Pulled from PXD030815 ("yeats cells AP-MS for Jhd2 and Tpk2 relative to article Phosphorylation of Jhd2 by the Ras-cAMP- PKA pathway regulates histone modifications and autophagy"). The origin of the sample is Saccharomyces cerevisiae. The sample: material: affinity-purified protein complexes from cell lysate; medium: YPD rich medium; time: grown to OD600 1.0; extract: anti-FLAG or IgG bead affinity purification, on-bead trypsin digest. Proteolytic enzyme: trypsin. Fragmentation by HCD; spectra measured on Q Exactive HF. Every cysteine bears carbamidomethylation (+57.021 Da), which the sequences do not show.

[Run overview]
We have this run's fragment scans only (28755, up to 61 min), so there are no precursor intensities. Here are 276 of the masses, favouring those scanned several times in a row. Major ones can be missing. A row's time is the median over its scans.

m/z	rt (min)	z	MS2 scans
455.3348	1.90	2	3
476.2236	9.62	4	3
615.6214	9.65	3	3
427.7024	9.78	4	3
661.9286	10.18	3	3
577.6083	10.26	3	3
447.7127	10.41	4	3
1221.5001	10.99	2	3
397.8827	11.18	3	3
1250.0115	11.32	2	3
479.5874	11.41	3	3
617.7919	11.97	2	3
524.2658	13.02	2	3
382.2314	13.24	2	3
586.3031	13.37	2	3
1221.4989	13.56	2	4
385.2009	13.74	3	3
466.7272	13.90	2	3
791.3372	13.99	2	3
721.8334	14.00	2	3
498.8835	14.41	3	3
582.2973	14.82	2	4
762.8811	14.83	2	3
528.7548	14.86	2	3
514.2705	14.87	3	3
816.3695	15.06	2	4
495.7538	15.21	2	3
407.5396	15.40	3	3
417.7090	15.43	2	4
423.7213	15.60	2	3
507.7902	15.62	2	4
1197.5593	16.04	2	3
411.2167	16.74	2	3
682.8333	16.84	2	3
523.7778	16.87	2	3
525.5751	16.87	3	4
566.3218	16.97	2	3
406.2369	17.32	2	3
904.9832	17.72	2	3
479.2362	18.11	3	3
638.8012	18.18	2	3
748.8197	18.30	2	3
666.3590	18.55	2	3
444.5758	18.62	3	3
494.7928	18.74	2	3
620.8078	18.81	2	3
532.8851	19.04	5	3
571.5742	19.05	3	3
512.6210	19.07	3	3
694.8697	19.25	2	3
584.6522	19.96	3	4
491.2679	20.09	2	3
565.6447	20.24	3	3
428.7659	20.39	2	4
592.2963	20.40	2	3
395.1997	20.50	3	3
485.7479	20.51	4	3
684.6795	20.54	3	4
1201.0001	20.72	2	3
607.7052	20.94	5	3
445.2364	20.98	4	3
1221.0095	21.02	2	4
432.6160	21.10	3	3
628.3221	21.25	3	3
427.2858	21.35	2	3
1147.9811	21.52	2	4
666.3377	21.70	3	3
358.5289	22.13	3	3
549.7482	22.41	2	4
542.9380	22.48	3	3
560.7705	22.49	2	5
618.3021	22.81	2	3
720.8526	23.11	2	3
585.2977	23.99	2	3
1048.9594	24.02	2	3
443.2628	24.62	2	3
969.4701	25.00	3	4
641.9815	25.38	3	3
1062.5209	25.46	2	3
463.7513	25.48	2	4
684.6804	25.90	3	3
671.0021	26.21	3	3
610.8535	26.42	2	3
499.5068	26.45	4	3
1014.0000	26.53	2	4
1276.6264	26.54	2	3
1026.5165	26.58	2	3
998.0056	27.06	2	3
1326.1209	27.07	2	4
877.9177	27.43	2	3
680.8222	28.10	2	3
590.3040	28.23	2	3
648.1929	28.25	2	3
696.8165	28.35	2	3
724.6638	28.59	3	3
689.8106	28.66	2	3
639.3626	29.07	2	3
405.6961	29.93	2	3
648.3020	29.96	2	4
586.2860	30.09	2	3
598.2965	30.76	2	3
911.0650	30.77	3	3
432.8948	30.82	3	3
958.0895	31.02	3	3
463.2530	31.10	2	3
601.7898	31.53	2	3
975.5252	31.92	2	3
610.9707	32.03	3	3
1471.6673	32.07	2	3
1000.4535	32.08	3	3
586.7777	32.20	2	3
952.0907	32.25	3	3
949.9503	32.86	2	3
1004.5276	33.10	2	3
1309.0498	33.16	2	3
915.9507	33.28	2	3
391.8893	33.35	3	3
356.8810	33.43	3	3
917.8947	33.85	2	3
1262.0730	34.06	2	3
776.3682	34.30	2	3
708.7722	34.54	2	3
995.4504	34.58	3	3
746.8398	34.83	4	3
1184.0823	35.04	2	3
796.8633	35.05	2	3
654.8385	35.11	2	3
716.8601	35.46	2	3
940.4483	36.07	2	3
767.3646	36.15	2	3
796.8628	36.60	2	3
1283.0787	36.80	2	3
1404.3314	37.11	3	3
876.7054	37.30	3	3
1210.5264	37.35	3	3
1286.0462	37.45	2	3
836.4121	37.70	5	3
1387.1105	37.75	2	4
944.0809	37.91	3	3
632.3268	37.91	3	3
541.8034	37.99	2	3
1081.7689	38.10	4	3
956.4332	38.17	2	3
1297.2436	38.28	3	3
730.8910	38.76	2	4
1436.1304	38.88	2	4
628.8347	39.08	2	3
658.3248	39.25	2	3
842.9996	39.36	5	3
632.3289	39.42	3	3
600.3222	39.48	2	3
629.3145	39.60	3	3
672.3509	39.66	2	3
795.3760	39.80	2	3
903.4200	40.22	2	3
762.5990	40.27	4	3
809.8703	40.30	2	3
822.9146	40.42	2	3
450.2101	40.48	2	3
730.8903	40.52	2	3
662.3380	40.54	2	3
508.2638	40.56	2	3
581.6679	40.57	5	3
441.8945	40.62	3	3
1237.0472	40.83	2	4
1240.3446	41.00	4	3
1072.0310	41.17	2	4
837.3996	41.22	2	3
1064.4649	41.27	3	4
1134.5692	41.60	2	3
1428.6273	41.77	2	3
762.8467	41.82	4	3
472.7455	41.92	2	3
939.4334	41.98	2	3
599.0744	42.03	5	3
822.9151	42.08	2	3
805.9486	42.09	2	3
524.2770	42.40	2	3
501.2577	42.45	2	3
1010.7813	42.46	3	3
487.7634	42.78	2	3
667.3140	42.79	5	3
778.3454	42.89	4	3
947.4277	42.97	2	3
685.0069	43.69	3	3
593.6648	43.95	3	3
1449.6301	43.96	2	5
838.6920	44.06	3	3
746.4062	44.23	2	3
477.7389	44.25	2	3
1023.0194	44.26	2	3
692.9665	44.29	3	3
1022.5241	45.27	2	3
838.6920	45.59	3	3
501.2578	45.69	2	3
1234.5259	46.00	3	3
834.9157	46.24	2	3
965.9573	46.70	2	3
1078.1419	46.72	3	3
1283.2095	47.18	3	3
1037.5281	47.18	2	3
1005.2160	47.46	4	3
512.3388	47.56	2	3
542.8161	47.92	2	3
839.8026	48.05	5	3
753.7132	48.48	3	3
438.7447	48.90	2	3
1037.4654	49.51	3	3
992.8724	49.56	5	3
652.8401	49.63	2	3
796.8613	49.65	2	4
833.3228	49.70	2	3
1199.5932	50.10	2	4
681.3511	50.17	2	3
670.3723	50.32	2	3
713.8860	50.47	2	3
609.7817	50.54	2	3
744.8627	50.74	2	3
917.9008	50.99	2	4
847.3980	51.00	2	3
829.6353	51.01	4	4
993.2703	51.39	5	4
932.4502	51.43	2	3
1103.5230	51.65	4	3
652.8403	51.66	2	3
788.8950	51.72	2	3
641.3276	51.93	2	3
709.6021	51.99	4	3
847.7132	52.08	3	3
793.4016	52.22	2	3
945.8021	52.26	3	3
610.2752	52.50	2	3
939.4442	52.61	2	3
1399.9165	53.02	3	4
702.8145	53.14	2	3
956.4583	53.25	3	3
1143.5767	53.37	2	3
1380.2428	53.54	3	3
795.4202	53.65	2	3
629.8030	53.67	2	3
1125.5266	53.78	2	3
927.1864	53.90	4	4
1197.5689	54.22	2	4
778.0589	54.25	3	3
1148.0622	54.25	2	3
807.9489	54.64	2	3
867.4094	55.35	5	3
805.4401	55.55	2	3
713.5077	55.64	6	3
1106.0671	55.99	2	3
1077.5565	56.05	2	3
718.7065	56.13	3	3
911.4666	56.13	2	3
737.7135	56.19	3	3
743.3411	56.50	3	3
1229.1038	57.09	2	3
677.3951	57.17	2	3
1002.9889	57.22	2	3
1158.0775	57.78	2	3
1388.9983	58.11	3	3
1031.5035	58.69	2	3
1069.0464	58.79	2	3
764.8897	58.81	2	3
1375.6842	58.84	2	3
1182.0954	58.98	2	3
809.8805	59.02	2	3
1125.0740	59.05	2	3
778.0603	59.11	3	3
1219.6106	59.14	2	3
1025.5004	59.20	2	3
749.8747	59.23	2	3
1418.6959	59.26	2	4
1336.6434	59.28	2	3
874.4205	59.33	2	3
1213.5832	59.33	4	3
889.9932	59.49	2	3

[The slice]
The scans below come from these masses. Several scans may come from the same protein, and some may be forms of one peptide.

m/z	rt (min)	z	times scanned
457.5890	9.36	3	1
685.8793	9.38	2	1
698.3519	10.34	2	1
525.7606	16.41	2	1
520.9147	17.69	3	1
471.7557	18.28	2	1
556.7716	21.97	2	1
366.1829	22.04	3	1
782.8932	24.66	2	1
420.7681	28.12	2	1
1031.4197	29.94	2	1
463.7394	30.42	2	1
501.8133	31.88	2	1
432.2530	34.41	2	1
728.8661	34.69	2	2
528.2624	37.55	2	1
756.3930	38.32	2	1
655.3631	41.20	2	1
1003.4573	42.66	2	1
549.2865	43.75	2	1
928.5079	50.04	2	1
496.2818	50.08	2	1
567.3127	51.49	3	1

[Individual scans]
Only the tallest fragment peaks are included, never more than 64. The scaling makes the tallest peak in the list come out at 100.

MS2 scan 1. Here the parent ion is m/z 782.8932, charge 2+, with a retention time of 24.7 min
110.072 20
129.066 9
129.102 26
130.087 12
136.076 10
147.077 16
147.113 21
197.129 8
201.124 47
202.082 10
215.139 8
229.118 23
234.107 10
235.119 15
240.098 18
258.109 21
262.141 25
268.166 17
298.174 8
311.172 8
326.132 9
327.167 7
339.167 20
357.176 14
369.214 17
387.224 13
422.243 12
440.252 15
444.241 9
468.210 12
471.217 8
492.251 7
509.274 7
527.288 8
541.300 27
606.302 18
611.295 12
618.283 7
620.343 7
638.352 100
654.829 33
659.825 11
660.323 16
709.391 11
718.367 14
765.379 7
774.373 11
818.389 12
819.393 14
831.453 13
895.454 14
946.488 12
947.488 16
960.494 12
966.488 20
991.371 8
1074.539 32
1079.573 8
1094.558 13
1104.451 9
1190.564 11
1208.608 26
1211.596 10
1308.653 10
Ions assigned: 147.113 y1 +K | 444.241 y4 +PEA | 541.300 y5 +P | 638.352 y6 +P | 709.391 y7 +A | 895.454 y9 +DA | 966.488 y10 +A | 1079.573 y11 +L | 1208.608 y12 +E | 718.367 y14++ +QV | 258.109 b2 +EQ | 357.176 b3 +V | 129.102 y1-H2O | 130.087 y1-NH3 | 201.124 y2-NH3 | 620.343 y6-H2O | 240.098 b2-H2O | 339.167 b3-H2O | 468.210 b4-H2O | 774.373 precursor-NH3++ | 229.118 int. VE
Possible peptides: {"EQVELADAAPPPEAK": "99%"}

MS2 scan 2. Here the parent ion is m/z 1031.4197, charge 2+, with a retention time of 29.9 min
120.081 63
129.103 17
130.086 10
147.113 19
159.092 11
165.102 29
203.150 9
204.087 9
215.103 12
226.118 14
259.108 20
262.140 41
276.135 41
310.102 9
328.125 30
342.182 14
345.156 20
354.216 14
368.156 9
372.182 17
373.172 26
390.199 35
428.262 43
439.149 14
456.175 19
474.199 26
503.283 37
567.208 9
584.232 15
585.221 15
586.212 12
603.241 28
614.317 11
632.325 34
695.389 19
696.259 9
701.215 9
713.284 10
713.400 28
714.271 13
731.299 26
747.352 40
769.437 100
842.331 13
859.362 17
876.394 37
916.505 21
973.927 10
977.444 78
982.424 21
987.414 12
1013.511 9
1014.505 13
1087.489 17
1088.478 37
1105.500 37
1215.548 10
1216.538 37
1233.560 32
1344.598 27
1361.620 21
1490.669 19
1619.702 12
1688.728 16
Ions assigned: none
Possible peptides: no peptide assigned

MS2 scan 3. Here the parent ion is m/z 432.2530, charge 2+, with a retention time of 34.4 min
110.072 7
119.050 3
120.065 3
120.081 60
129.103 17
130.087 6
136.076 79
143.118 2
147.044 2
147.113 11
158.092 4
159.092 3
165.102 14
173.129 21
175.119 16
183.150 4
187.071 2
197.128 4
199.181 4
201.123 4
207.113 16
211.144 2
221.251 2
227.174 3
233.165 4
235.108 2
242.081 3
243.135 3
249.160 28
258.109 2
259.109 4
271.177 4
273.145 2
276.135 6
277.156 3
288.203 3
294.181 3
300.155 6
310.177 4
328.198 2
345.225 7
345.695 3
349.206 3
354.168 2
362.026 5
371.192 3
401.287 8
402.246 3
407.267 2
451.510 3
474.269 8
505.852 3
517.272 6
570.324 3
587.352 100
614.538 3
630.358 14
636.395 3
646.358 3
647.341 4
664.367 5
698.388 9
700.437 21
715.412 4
Ions assigned: 147.113 y1 +K | 407.267 y3 +FI | 664.367 y5 +QE | 328.198 b3 +KAQ | 129.103 y1-H2O | 130.087 y1-NH3 | 646.358 y5-H2O | 647.341 y5-NH3 | 120.081 imm F
Possible peptides: {"KAQEFIK": "65%", "KAQEIFK": "15%"}
The order of two neighbouring residues is in doubt.

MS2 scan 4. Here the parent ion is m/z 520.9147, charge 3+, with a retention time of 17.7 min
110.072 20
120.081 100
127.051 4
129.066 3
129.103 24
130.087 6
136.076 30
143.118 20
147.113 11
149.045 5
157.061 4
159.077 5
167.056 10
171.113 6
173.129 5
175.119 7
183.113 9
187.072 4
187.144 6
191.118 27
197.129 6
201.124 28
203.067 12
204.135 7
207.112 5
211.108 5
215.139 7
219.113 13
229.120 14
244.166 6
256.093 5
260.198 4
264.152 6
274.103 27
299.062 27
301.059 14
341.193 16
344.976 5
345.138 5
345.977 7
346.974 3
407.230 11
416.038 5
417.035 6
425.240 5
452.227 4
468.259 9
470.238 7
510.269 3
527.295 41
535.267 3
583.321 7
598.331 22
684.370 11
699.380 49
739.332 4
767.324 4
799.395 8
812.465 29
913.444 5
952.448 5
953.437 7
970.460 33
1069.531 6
Ions assigned: 147.113 y1 +K | 204.135 y2 +G | 341.193 y3 +H | 470.238 y4 +E | 583.321 y5 +L | 684.370 y6 +T | 799.395 y7 +D | 913.444 y8 +N | 970.460 y9 +G | 1069.531 y10 +V | 535.267 y10++ | 219.113 b2 +FA | 129.103 y1-H2O | 130.087 y1-NH3 | 452.227 y4-H2O | 952.448 y9-H2O | 953.437 y9-NH3 | 191.118 a2 | 256.093 int. ASD-H2O | 274.103 int. ASD | 345.138 int. ASDA | 110.072 imm H | 120.081 imm F
Possible peptides: {"FASDAVGNDTLEHGK": "99%"}

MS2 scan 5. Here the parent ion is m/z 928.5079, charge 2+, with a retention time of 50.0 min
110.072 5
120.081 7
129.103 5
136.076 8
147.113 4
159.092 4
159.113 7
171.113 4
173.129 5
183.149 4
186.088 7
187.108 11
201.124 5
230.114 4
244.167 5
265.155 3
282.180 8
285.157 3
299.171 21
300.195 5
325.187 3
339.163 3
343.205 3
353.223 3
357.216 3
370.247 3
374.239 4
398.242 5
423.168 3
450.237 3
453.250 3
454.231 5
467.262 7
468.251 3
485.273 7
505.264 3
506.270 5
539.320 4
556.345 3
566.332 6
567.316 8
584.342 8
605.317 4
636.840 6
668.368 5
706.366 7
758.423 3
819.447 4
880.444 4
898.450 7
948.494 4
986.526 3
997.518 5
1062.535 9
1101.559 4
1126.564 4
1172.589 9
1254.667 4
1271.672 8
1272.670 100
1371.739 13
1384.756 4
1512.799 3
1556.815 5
Ions assigned: 147.113 y1 +K | 605.317 y5 | 706.366 y6 +T | 819.447 y7 +L | 948.494 y8 +E | 1062.535 y9 +N | 1272.670 y11 +PI | 636.840 y11++ | 1371.739 y12 +V | 1556.815 y14 +GQ | 187.108 b2 +SV | 300.195 b3 +L | 357.216 b4 +G | 485.273 b5 +Q | 584.342 b6 +V | 129.103 y1-H2O | 1254.667 y11-H2O | 282.180 b3-H2O | 467.262 b5-H2O | 468.251 b5-NH3 | 566.332 b6-H2O | 567.316 b6-NH3 | 159.113 a2 | 556.345 a6 | 171.113 int. LG | 186.088 int. GQ | 285.157 int. GQV | 299.171 int. LGQ | 325.187 int. QVP | 398.242 int. VLGQ | 454.231 int. PINE | 668.368 int. PINELT
Possible peptides: {"SVLGQVPINELTTEVEK": "99%"}

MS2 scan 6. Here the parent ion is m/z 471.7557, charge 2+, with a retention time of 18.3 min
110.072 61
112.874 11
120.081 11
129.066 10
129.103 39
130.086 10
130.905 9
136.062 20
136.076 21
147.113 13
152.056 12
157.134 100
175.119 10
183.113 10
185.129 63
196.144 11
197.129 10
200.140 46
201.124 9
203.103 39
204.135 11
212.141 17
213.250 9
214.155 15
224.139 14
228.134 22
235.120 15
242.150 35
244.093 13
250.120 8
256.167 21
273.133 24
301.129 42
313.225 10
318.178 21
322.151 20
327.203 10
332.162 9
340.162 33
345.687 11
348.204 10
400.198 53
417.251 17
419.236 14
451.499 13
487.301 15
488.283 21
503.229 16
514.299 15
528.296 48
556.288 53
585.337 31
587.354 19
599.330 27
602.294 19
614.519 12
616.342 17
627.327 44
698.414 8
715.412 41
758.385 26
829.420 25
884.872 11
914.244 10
Ions assigned: 203.103 y2 +PS | 340.162 y3 +H | 503.229 y4 +Y | 602.294 y5 +V | 758.385 y7 +GV | 829.420 y8 +A | 185.129 b2 +IA | 242.150 b3 +G | 419.236 b8++ | 322.151 y3-H2O | 224.139 b3-H2O | 585.337 b6-H2O | 157.134 a2 | 214.155 a3 | 228.134 int. AGV | 256.167 int. GVV | 327.203 int. AGVV | 400.198 int. VYH | 110.072 imm H | 136.076 imm Y
Possible peptides: {"IAGVVYHPS": "99%"}

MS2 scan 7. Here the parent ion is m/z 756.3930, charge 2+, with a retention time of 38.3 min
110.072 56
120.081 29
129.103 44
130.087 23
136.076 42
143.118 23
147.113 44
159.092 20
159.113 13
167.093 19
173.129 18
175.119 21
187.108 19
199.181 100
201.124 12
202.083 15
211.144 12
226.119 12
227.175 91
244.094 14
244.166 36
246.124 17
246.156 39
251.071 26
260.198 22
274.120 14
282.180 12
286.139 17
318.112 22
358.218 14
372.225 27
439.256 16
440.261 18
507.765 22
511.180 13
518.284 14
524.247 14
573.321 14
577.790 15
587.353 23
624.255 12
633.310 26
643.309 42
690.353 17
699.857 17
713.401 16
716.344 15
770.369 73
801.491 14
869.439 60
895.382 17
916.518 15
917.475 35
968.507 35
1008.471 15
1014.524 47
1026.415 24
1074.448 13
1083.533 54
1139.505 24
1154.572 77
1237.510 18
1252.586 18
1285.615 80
Ions assigned: 147.113 y1 +K | 260.198 y2 +L | 518.284 y4 +EE | 633.310 y5 +D | 770.369 y6 +H | 869.439 y7 +V | 968.507 y8 +V | 1083.533 y9 +D | 1154.572 y10 +A | 577.790 y10++ | 1285.615 y11 +M | 643.309 y11++ | 699.857 y12++ +L | 227.175 b2 +LL | 358.218 b3 +M | 1252.586 b11 | 129.103 y1-H2O | 130.087 y1-NH3 | 199.181 a2 | 286.139 int. ADV | 318.112 int. MAD | 511.180 int. HDEE | 110.072 imm H
Possible peptides: {"LLMADVVHDEELK": "99%"}

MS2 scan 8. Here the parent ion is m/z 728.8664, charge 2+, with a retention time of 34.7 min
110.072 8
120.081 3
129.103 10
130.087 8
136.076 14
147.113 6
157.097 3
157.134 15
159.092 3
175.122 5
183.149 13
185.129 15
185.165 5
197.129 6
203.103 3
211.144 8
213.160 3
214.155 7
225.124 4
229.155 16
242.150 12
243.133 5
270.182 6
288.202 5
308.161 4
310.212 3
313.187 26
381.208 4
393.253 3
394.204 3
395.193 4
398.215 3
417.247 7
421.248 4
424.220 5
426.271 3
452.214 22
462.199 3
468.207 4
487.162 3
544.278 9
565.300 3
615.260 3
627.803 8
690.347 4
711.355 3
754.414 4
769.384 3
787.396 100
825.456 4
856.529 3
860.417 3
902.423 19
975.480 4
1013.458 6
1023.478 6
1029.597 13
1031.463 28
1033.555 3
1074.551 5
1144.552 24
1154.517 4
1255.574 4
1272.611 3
Ions assigned: 175.122 y1 +R | 288.202 y2 +L | 417.247 y3 +E | 690.347 y6 +SAD | 787.396 y7 +P | 394.204 y7++ | 902.423 y8 +D | 1031.463 y9 +E | 1144.552 y10 +I | 1272.611 y11 +Q | 185.129 b2 +AL | 313.187 b3 +Q | 426.271 b4 +I | 769.384 y7-H2O | 1013.458 y9-H2O | 1255.574 y11-NH3 | 627.803 y11-H2O++ | 157.134 a2 | 214.155 int. LQ-CO | 225.124 int. IE-H2O | 242.150 int. LQ | 243.133 int. IE
Possible peptides: {"ALQIEDPSADELR": "99%"}

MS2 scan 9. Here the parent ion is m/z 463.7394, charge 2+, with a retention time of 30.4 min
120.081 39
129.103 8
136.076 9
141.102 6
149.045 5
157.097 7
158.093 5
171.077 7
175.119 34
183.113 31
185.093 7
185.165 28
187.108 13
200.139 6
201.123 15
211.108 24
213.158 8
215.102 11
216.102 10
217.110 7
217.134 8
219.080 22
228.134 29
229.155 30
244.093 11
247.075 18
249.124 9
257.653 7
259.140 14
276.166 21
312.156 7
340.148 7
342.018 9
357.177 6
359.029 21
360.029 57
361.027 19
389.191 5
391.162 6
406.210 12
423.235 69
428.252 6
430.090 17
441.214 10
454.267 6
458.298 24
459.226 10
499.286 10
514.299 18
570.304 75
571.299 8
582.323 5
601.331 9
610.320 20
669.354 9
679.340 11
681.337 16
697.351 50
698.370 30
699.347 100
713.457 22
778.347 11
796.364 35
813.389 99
Ions assigned: 175.119 y1 +R | 276.166 y2 +T | 423.235 y3 +F | 570.304 y4 +F | 699.347 y5 +E | 813.389 y6 +N | 228.134 b2 +LN | 357.177 b3 +E | 158.093 y1-NH3 | 259.140 y2-NH3 | 406.210 y3-NH3 | 681.337 y5-H2O | 796.364 y6-NH3 | 211.108 b2-NH3 | 340.148 b3-NH3 | 200.139 a2 | 244.093 int. NE | 249.124 int. FT | 391.162 int. NEF | 120.081 imm F
Possible peptides: {"LNEFFTR": "99%"}

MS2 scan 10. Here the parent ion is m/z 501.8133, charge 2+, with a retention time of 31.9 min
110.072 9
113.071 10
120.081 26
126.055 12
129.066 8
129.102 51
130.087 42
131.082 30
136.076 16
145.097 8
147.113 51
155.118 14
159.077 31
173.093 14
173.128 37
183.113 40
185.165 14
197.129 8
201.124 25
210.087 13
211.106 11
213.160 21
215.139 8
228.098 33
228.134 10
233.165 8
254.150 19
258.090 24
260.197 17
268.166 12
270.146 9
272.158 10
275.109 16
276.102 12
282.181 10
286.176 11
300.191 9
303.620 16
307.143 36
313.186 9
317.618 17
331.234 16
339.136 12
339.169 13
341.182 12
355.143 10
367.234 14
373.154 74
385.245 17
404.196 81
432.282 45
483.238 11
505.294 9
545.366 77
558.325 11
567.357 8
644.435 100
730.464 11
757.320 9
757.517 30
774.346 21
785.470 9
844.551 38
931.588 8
Ions assigned: 147.113 y1 +K | 260.197 y2 +L | 331.234 y3 +A | 432.282 y4 +T | 545.366 y5 +I | 644.435 y6 +V | 757.517 y7 +L | 844.551 y8 +S | 931.588 y9 +S | 159.077 b2 +AS | 129.102 y1-H2O | 130.087 y1-NH3 | 228.098 b3-H2O | 341.182 b4-H2O | 131.082 a2 | 268.166 int. ITA-H2O | 282.181 int. SLV-H2O | 286.176 int. ITA | 300.191 int. SLV | 385.245 int. VITA
Possible peptides: {"ASSLVITALK": "99%"}

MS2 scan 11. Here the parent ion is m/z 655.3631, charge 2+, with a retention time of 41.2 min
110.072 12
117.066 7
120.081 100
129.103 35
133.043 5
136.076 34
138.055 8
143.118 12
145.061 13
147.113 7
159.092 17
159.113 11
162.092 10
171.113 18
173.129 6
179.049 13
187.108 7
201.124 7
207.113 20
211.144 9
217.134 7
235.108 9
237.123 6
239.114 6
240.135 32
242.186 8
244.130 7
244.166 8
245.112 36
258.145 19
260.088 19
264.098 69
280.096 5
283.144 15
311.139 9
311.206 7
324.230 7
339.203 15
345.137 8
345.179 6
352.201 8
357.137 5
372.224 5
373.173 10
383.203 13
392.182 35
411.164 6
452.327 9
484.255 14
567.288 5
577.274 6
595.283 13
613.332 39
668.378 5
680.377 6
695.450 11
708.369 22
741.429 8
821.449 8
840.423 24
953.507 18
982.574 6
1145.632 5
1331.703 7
Ions assigned: 383.203 y3 +HIN | 484.255 y4 +T | 668.378 y6 +AI | 840.423 y8 +GD | 953.507 y9 +I | 171.113 b2 +VA | 258.145 b3 +S | 240.135 b3-H2O | 339.203 b4-H2O | 143.118 a2 | 110.072 imm H
Possible peptides: {"VASVIGDAITHIN": "90%"}

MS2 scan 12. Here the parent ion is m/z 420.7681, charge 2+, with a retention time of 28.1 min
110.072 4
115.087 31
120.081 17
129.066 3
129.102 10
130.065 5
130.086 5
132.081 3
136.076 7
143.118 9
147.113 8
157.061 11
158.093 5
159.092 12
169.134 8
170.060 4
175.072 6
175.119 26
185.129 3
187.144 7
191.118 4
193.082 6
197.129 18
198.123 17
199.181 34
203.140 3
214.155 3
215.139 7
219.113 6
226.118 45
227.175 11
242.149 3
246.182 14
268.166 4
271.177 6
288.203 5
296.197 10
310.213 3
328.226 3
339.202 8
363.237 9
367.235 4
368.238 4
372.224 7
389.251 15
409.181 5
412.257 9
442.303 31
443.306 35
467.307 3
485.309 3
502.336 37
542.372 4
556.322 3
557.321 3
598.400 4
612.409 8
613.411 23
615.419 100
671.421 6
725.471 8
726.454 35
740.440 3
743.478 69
Ions assigned: 175.119 y1 +R | 288.203 y2 +L | 389.251 y3 +T | 502.336 y4 +L | 615.419 y5 +L | 743.478 y6 +Q | 226.118 b2 +PQ | 339.202 b3 +L | 158.093 y1-NH3 | 271.177 y2-NH3 | 372.224 y3-NH3 | 485.309 y4-NH3 | 725.471 y6-H2O | 726.454 y6-NH3 | 363.237 y6-H2O++ | 198.123 a2 | 412.257 precursor-NH3++ | 187.144 int. LT-CO | 197.129 int. LT-H2O | 199.181 int. LL-CO | 214.155 int. QL-CO | 215.139 int. LT | 227.175 int. LL | 242.149 int. QL | 310.213 int. LLT-H2O | 328.226 int. LLT
Possible peptides: {"PQLLTLR": "99%"}

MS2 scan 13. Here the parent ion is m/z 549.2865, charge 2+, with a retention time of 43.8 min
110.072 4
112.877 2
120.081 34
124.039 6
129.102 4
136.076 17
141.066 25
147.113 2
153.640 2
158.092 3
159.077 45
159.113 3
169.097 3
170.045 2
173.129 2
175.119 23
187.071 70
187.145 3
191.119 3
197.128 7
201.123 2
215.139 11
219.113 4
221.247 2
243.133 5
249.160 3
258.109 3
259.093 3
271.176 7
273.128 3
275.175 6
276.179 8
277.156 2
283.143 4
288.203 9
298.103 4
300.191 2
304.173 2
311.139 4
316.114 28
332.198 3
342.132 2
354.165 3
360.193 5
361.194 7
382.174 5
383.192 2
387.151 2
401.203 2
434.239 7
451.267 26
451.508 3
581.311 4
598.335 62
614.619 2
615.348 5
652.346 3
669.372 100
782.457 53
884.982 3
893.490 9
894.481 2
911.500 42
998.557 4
Ions assigned: 175.119 y1 +R | 288.203 y2 +L | 451.267 y3 +Y | 598.335 y4 +F | 669.372 y5 +A | 782.457 y6 +L | 911.500 y7 +E | 187.071 b2 +GE | 316.114 b3 +E | 158.092 y1-NH3 | 271.176 y2-NH3 | 434.239 y3-NH3 | 581.311 y4-NH3 | 652.346 y5-NH3 | 893.490 y7-H2O | 894.481 y7-NH3 | 298.103 b3-H2O | 159.077 a2 | 191.119 int. AF-CO | 215.139 int. EL-CO | 219.113 int. AF | 243.133 int. EL | 249.160 int. YL-CO | 259.093 int. EE | 277.156 int. YL | 283.143 int. FY-CO | 311.139 int. FY | 332.198 int. LAF | 382.174 int. AFY | 120.081 imm F | 136.076 imm Y
Possible peptides: {"GEELAFYLR": "99%"}

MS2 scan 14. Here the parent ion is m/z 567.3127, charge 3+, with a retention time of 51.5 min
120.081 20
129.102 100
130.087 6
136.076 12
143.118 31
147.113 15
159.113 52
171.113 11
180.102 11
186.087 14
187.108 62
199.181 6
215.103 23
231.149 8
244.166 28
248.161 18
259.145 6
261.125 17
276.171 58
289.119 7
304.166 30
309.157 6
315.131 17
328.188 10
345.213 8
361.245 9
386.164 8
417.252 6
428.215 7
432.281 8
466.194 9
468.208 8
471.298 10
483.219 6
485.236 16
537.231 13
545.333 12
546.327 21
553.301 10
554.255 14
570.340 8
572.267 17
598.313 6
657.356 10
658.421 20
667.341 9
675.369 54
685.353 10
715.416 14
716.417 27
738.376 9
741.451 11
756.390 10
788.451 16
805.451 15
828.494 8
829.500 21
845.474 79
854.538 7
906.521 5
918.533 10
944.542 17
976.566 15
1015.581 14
Ions assigned: 147.113 y1 +K | 248.161 y2 +T | 361.245 y3 +I | 432.281 y4 +A | 546.327 y5 +N | 675.369 y6 +E | 788.451 y7 +I | 845.474 y8 +G | 944.542 y9 +V | 1015.581 y10 +A | 187.108 b2 +SV | 572.267 b6 | 685.353 b7 +I | 756.390 b8 +A | 129.102 y1-H2O | 130.087 y1-NH3 | 657.356 y6-H2O | 483.219 b5-H2O | 554.255 b6-H2O | 667.341 b7-H2O | 738.376 b8-H2O | 159.113 a2 | 315.131 int. GQE | 428.215 int. IENA
Possible peptides: {"SVGQEAIAVGIENAITK": "99%"}

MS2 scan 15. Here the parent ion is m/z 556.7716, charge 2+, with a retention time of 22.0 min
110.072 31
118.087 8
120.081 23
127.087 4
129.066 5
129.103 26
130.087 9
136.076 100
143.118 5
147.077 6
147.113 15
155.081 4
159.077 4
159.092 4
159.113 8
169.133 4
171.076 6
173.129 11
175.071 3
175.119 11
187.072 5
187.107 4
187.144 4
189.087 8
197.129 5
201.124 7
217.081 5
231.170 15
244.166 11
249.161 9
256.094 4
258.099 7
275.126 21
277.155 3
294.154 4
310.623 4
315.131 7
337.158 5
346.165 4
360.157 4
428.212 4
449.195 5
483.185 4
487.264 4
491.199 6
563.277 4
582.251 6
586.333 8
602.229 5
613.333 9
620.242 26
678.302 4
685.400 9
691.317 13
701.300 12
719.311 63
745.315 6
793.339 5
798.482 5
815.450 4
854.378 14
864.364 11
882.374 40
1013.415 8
Ions assigned: 118.087 y1 +V | 231.170 y2 +I | 275.126 b2 +HH | 491.199 b4 +TD | 620.242 b5 +E | 310.623 b5++ | 719.311 b6 +V | 360.157 b6++ | 882.374 b7 +Y | 602.229 b5-H2O | 701.300 b6-H2O | 864.364 b7-H2O | 691.317 a6 | 854.378 a7 | 189.087 int. TD-CO | 217.081 int. TD | 249.161 int. YI-CO | 277.155 int. YI | 483.185 int. HTDE | 110.072 imm H | 136.076 imm Y
Possible peptides: {"HHTDEVYIV": "99%"}

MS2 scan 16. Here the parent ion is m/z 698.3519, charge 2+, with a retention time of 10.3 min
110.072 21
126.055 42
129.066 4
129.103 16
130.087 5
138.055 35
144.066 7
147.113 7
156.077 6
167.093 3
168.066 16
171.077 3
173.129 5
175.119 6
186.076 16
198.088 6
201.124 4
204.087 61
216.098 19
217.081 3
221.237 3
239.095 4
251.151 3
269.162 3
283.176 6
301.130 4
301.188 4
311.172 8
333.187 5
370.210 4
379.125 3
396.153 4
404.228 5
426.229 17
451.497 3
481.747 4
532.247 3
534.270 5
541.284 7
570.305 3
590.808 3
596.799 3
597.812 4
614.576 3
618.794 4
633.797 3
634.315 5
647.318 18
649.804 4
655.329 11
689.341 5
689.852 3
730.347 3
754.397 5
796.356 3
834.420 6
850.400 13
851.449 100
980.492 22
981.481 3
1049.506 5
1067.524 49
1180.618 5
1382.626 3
Ions assigned: 175.119 y1 +R | 333.187 y3 +SA | 404.228 y4 +A | 541.284 y5 +H | 655.329 y6 +N | 754.397 y7 +V | 851.449 y8 +P | 426.229 y8++ | 980.492 y9 +E | 1067.524 y10 +S | 534.270 y10++ | 1180.618 y11 +L | 590.808 y11++ | 129.066 b2 +GA | 216.098 b3 +S | 834.420 y8-NH3 | 481.747 y9-H2O++ | 1049.506 y10-H2O | 198.088 b3-H2O | 311.172 b4-H2O | 689.341 precursor-H2O++ | 173.129 int. SL-CO | 201.124 int. SL | 217.081 int. SE | 110.072 imm H
Possible peptides: {"GASLSEPVNHASAR": "99%"}

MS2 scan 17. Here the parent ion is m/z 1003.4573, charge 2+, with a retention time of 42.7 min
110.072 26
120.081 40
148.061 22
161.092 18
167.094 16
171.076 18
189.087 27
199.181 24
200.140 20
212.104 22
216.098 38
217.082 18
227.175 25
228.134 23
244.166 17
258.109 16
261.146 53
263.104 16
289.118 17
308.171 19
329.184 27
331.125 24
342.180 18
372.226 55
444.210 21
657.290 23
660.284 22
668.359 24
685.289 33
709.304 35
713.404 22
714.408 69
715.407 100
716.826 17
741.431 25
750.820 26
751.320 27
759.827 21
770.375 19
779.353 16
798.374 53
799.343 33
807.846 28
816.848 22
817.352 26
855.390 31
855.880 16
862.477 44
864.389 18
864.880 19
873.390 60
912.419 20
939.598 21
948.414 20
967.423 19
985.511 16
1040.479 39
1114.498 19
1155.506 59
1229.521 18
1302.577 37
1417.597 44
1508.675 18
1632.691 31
Ions assigned: 148.061 y1 +E | 261.146 y2 +L | 189.087 b2 +ST | 685.289 b7 | 798.374 b8 +L | 855.390 b9 +G | 912.419 b10 +G | 1040.479 b11 +Q | 1155.506 b12 +D | 1302.577 b13 +F | 1417.597 b14 +D | 709.304 b14++ | 759.827 b15++ +T | 1632.691 b16 +N | 816.848 b16++ | 873.390 b17++ +L | 171.076 b2-H2O | 258.109 b3-H2O | 750.820 b15-H2O++ | 751.320 b15-NH3++ | 807.846 b16-H2O++ | 864.389 b17-H2O++ | 864.880 b17-NH3++ | 161.092 a2 | 770.375 a8 | 199.181 int. LL-CO | 200.140 int. NL-CO | 216.098 int. NT | 217.082 int. DT | 227.175 int. LL | 228.134 int. NL | 263.104 int. DF | 308.171 int. HLG | 329.184 int. TNL | 331.125 int. DTN | 444.210 int. DTNL | 110.072 imm H | 120.081 imm F | 817.352 b16++ isotope
Possible peptides: {"STSGNTHLGGQDFDTNLLE": "99%"}

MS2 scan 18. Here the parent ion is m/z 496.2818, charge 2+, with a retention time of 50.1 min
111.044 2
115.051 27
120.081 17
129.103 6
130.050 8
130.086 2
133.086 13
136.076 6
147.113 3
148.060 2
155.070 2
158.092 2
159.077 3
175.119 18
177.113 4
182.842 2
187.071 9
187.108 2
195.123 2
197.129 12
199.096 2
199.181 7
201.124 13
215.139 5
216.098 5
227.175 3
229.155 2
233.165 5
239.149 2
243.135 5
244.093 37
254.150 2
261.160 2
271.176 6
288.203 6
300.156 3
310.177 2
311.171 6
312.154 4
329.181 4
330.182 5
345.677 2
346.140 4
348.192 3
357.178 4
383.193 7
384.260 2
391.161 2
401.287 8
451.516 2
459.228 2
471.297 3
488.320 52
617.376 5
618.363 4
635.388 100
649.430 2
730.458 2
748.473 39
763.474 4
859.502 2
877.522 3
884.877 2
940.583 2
Ions assigned: 175.119 y1 +R | 288.203 y2 +L | 401.287 y3 +L | 488.320 y4 +S | 635.388 y5 +F | 748.473 y6 +L | 877.522 y7 +E | 115.051 b2 +GG | 244.093 b3 +E | 357.178 b4 +L | 158.092 y1-NH3 | 271.176 y2-NH3 | 384.260 y3-NH3 | 471.297 y4-NH3 | 617.376 y5-H2O | 618.363 y5-NH3 | 730.458 y6-H2O | 859.502 y7-H2O | 216.098 a3 | 329.181 a4 | 159.077 int. GE-CO | 187.071 int. GE | 199.181 int. LL-CO | 201.124 int. SL | 215.139 int. EL-CO | 227.175 int. LL | 233.165 int. LF-CO | 243.135 int. EL | 261.160 int. LF | 300.156 int. GEL | 330.182 int. LFS-H2O | 348.192 int. LFS | 120.081 imm F
Possible peptides: {"GGELFSLLR": "99%"}

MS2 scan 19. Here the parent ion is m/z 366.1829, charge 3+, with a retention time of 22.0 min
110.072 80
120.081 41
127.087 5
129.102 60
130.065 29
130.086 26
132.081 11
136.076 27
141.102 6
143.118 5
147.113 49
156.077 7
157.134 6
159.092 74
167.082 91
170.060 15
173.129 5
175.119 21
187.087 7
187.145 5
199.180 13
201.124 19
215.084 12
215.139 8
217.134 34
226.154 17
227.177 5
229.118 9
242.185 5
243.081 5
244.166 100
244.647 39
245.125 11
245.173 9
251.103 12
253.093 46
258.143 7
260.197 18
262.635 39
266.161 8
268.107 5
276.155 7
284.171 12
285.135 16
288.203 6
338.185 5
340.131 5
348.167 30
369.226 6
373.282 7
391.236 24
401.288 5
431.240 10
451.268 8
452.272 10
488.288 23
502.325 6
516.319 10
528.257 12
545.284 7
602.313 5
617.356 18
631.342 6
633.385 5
Ions assigned: 147.113 y1 +K | 284.171 y2 +H | 431.240 y3 +F | 545.284 y4 +N | 253.093 b2 +HD | 129.102 y1-H2O | 130.086 y1-NH3 | 266.161 y2-H2O | 528.257 y4-NH3 | 348.167 b3-H2O | 338.185 a3 | 110.072 imm H | 120.081 imm F | 159.092 imm W
Possible peptides: {"HDIWNFHK": "99%"}

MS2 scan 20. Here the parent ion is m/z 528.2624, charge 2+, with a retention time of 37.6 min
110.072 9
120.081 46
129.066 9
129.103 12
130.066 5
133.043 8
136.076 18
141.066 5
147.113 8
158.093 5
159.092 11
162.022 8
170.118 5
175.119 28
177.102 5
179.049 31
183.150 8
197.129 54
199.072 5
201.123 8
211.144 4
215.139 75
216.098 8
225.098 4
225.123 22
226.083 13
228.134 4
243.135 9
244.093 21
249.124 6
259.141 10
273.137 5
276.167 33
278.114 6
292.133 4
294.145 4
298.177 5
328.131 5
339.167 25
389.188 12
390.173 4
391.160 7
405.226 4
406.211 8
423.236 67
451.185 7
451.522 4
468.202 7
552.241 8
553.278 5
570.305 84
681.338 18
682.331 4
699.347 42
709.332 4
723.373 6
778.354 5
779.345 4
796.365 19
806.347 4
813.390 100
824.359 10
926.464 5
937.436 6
Relative to scan 9, this peptide measures about 129.05 Da heavier. Shared peaks include that scan's y1, y2, y3, y4, y5 and y6.
Ions assigned: 175.119 y1 +R | 276.167 y2 +T | 423.236 y3 +F | 570.305 y4 +F | 699.347 y5 +E | 813.390 y6 +N | 243.135 b2 +EL | 158.093 y1-NH3 | 259.141 y2-NH3 | 405.226 y3-H2O | 406.211 y3-NH3 | 553.278 y4-NH3 | 681.338 y5-H2O | 796.365 y6-NH3 | 225.123 b2-H2O | 339.167 b3-H2O | 215.139 a2 | 216.098 int. NE-CO | 226.083 int. NE-H2O | 228.134 int. LN | 244.093 int. NE | 249.124 int. FT | 391.160 int. NEF | 120.081 imm F
Possible peptides: {"ELNEFFTR": "99%"}

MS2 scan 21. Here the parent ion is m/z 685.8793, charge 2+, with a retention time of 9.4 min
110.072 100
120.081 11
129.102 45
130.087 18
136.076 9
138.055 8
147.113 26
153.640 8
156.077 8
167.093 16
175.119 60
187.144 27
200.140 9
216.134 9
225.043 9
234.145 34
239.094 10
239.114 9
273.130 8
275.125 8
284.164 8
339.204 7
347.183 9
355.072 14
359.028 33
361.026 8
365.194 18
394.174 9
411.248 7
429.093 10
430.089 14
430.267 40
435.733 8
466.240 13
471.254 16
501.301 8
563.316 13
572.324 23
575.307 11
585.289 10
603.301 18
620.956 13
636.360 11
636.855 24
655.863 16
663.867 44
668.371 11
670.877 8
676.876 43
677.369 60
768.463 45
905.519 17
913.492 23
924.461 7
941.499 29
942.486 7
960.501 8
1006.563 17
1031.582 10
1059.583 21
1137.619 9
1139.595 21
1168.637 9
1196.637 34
Ions assigned: 147.113 y1 +K | 234.145 y2 +S | 430.267 y4 +PV | 501.301 y5 +A | 768.463 y8 +PVA | 905.519 y9 +H | 1006.563 y10 +T | 572.324 y11++ +H | 365.194 b3 +NLH | 466.240 b4 +T | 603.301 b5 +H | 435.733 b8++ +PVA | 941.499 b9 +A | 471.254 b9++ | 1137.619 b11 +PV | 129.102 y1-H2O | 130.087 y1-NH3 | 216.134 y2-H2O | 563.316 y11-H2O++ | 347.183 b3-H2O | 585.289 b5-H2O | 200.140 a2 | 575.307 a5 | 676.876 precursor-H2O++ | 677.369 precursor-NH3++ | 239.114 int. HT | 339.204 int. PVAA | 110.072 imm H
Possible peptides: {"NLHTHPVAAPVSK": "99%"}

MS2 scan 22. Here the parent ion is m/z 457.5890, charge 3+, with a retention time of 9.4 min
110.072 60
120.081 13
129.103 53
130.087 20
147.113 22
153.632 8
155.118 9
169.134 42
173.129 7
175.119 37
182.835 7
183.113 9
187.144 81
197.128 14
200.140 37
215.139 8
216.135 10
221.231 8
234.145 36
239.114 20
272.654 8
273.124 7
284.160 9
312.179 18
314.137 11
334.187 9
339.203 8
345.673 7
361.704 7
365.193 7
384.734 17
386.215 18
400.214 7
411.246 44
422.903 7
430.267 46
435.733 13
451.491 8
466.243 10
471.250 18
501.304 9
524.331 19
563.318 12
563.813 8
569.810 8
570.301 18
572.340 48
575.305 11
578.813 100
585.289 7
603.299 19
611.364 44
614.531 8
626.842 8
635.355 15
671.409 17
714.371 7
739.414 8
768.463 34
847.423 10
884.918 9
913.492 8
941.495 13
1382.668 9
The same neutral mass as scan 21, at another charge and at about the same time. Shared peaks include scan 21's b8++, b9, b9++, y1, y2, y4, y5 and y8.
Ions assigned: 147.113 y1 +K | 234.145 y2 +S | 430.267 y4 +PV | 501.304 y5 +A | 572.340 y6 +A | 671.409 y7 +V | 768.463 y8 +P | 384.734 y8++ | 365.193 b3 +NLH | 466.243 b4 +T | 603.299 b5 +H | 400.214 b7++ +PV | 435.733 b8++ +A | 941.495 b9 +A | 471.250 b9++ | 129.103 y1-H2O | 130.087 y1-NH3 | 216.135 y2-H2O | 585.289 b5-H2O | 200.140 a2 | 575.305 a5 | 284.160 int. PVS | 334.187 int. HPV | 339.203 int. PVAA | 110.072 imm H
Possible peptides: {"NLHTHPVAAPVSK": "99%"}

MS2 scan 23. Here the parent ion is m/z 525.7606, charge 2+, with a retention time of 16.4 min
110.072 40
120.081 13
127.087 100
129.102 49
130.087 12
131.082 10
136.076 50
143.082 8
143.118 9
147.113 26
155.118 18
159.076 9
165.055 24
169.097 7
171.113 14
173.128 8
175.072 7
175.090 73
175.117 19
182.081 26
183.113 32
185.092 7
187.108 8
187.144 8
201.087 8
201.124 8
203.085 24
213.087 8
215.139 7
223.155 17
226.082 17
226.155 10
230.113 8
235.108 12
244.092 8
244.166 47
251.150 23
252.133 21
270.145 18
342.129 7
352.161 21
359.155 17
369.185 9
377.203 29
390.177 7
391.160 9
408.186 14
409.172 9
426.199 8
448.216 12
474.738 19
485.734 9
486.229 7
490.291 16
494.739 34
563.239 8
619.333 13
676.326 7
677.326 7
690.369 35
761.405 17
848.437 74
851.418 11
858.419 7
Ions assigned: 147.113 y1 +K | 377.203 y3 +TE | 490.291 y4 +I | 619.333 y5 +E | 690.369 y6 +A | 761.405 y7 +A | 848.437 y8 +S | 203.085 b2 +AM | 129.102 y1-H2O | 130.087 y1-NH3 | 175.090 a2 | 230.113 int. SAA | 359.155 int. SAAE
Possible peptides: {"AMSAAEITEK": "99%"}

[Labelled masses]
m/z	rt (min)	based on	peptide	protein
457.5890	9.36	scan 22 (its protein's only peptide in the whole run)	NLHTHPVAAPVSK	PMT2 (rests on one peptide)
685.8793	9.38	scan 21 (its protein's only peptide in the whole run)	NLHTHPVAAPVSK	PMT2 (rests on one peptide)
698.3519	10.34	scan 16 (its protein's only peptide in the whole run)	GASLSEPVNHASAR	SEC24 (rests on one peptide)
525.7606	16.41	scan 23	AMSAAEITEK	ARF1 (or a close relative)
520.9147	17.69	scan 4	FASDAVGNDTLEHGK	GDH2
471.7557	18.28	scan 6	IAGVVYHPS	RPS8A
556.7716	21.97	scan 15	HHTDEVYIV	PNC1
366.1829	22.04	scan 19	HDIWNFHK	PNC1
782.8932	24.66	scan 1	EQVELADAAPPPEAK	PDA1
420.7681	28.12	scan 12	PQLLTLR	CHC1
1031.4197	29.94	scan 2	unknown	-
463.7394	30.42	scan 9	LNEFFTR	RPS3
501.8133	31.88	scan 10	ASSLVITALK	RPL12A
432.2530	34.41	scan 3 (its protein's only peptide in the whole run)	KAQEFIK (uncertain)	RRP17, if the peptide is right (rests on one peptide)
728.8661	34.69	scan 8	ALQIEDPSADELR	SSB2 (or a close relative)
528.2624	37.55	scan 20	ELNEFFTR	RPS3
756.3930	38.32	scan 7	LLMADVVHDEELK	TSL1
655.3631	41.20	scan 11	VASVIGDAITHIN	TSL1
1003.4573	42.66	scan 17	STSGNTHLGGQDFDTNLLE	SSB2 (or a close relative)
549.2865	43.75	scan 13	GEELAFYLR	RPS8A
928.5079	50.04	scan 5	SVLGQVPINELTTEVEK	CHC1
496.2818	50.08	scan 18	GGELFSLLR	TPK2 (or a close relative)
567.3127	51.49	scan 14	SVGQEAIAVGIENAITK	PDA1

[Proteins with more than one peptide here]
- Scans 1 and 14: 2 peptides of Pyruvate dehydrogenase E1 component subunit alpha, mitochondrial (PDA1, P16387). These scans cover residues 114-130 and 368-382 of its 420 residues.
- Scans 5 and 12: 2 peptides of Clathrin heavy chain (CHC1, P22137). These scans cover residues 141-147 and 841-857 of its 1653 residues.
- Scans 6 and 13: 2 peptides of Small ribosomal subunit protein eS8A (RPS8A, P0CX39). These scans cover residues 78-86 and 186-194 of its 200 residues.
- Scans 7 and 11: 2 peptides of Trehalose synthase complex regulatory subunit TSL1 (TSL1, P38427). These scans cover residues 549-561 and 942-954 of its 1098 residues.
- Scans 8 and 17: 2 peptides of Ribosome-associated molecular chaperone SSB2 (SSB2, P40150). These scans cover residues 224-242 and 584-596 of its 613 residues. Each could also come from a close relative.
- Scans 9 and 20: 2 peptides of Small ribosomal subunit protein uS3 (RPS3, P05750). These scans cover residues 20-27 of its 240 residues.
- Scans 15 and 19: 2 peptides of Nicotinamidase (PNC1, P53184). These scans cover residues 135-142 and 152-160 of its 216 residues.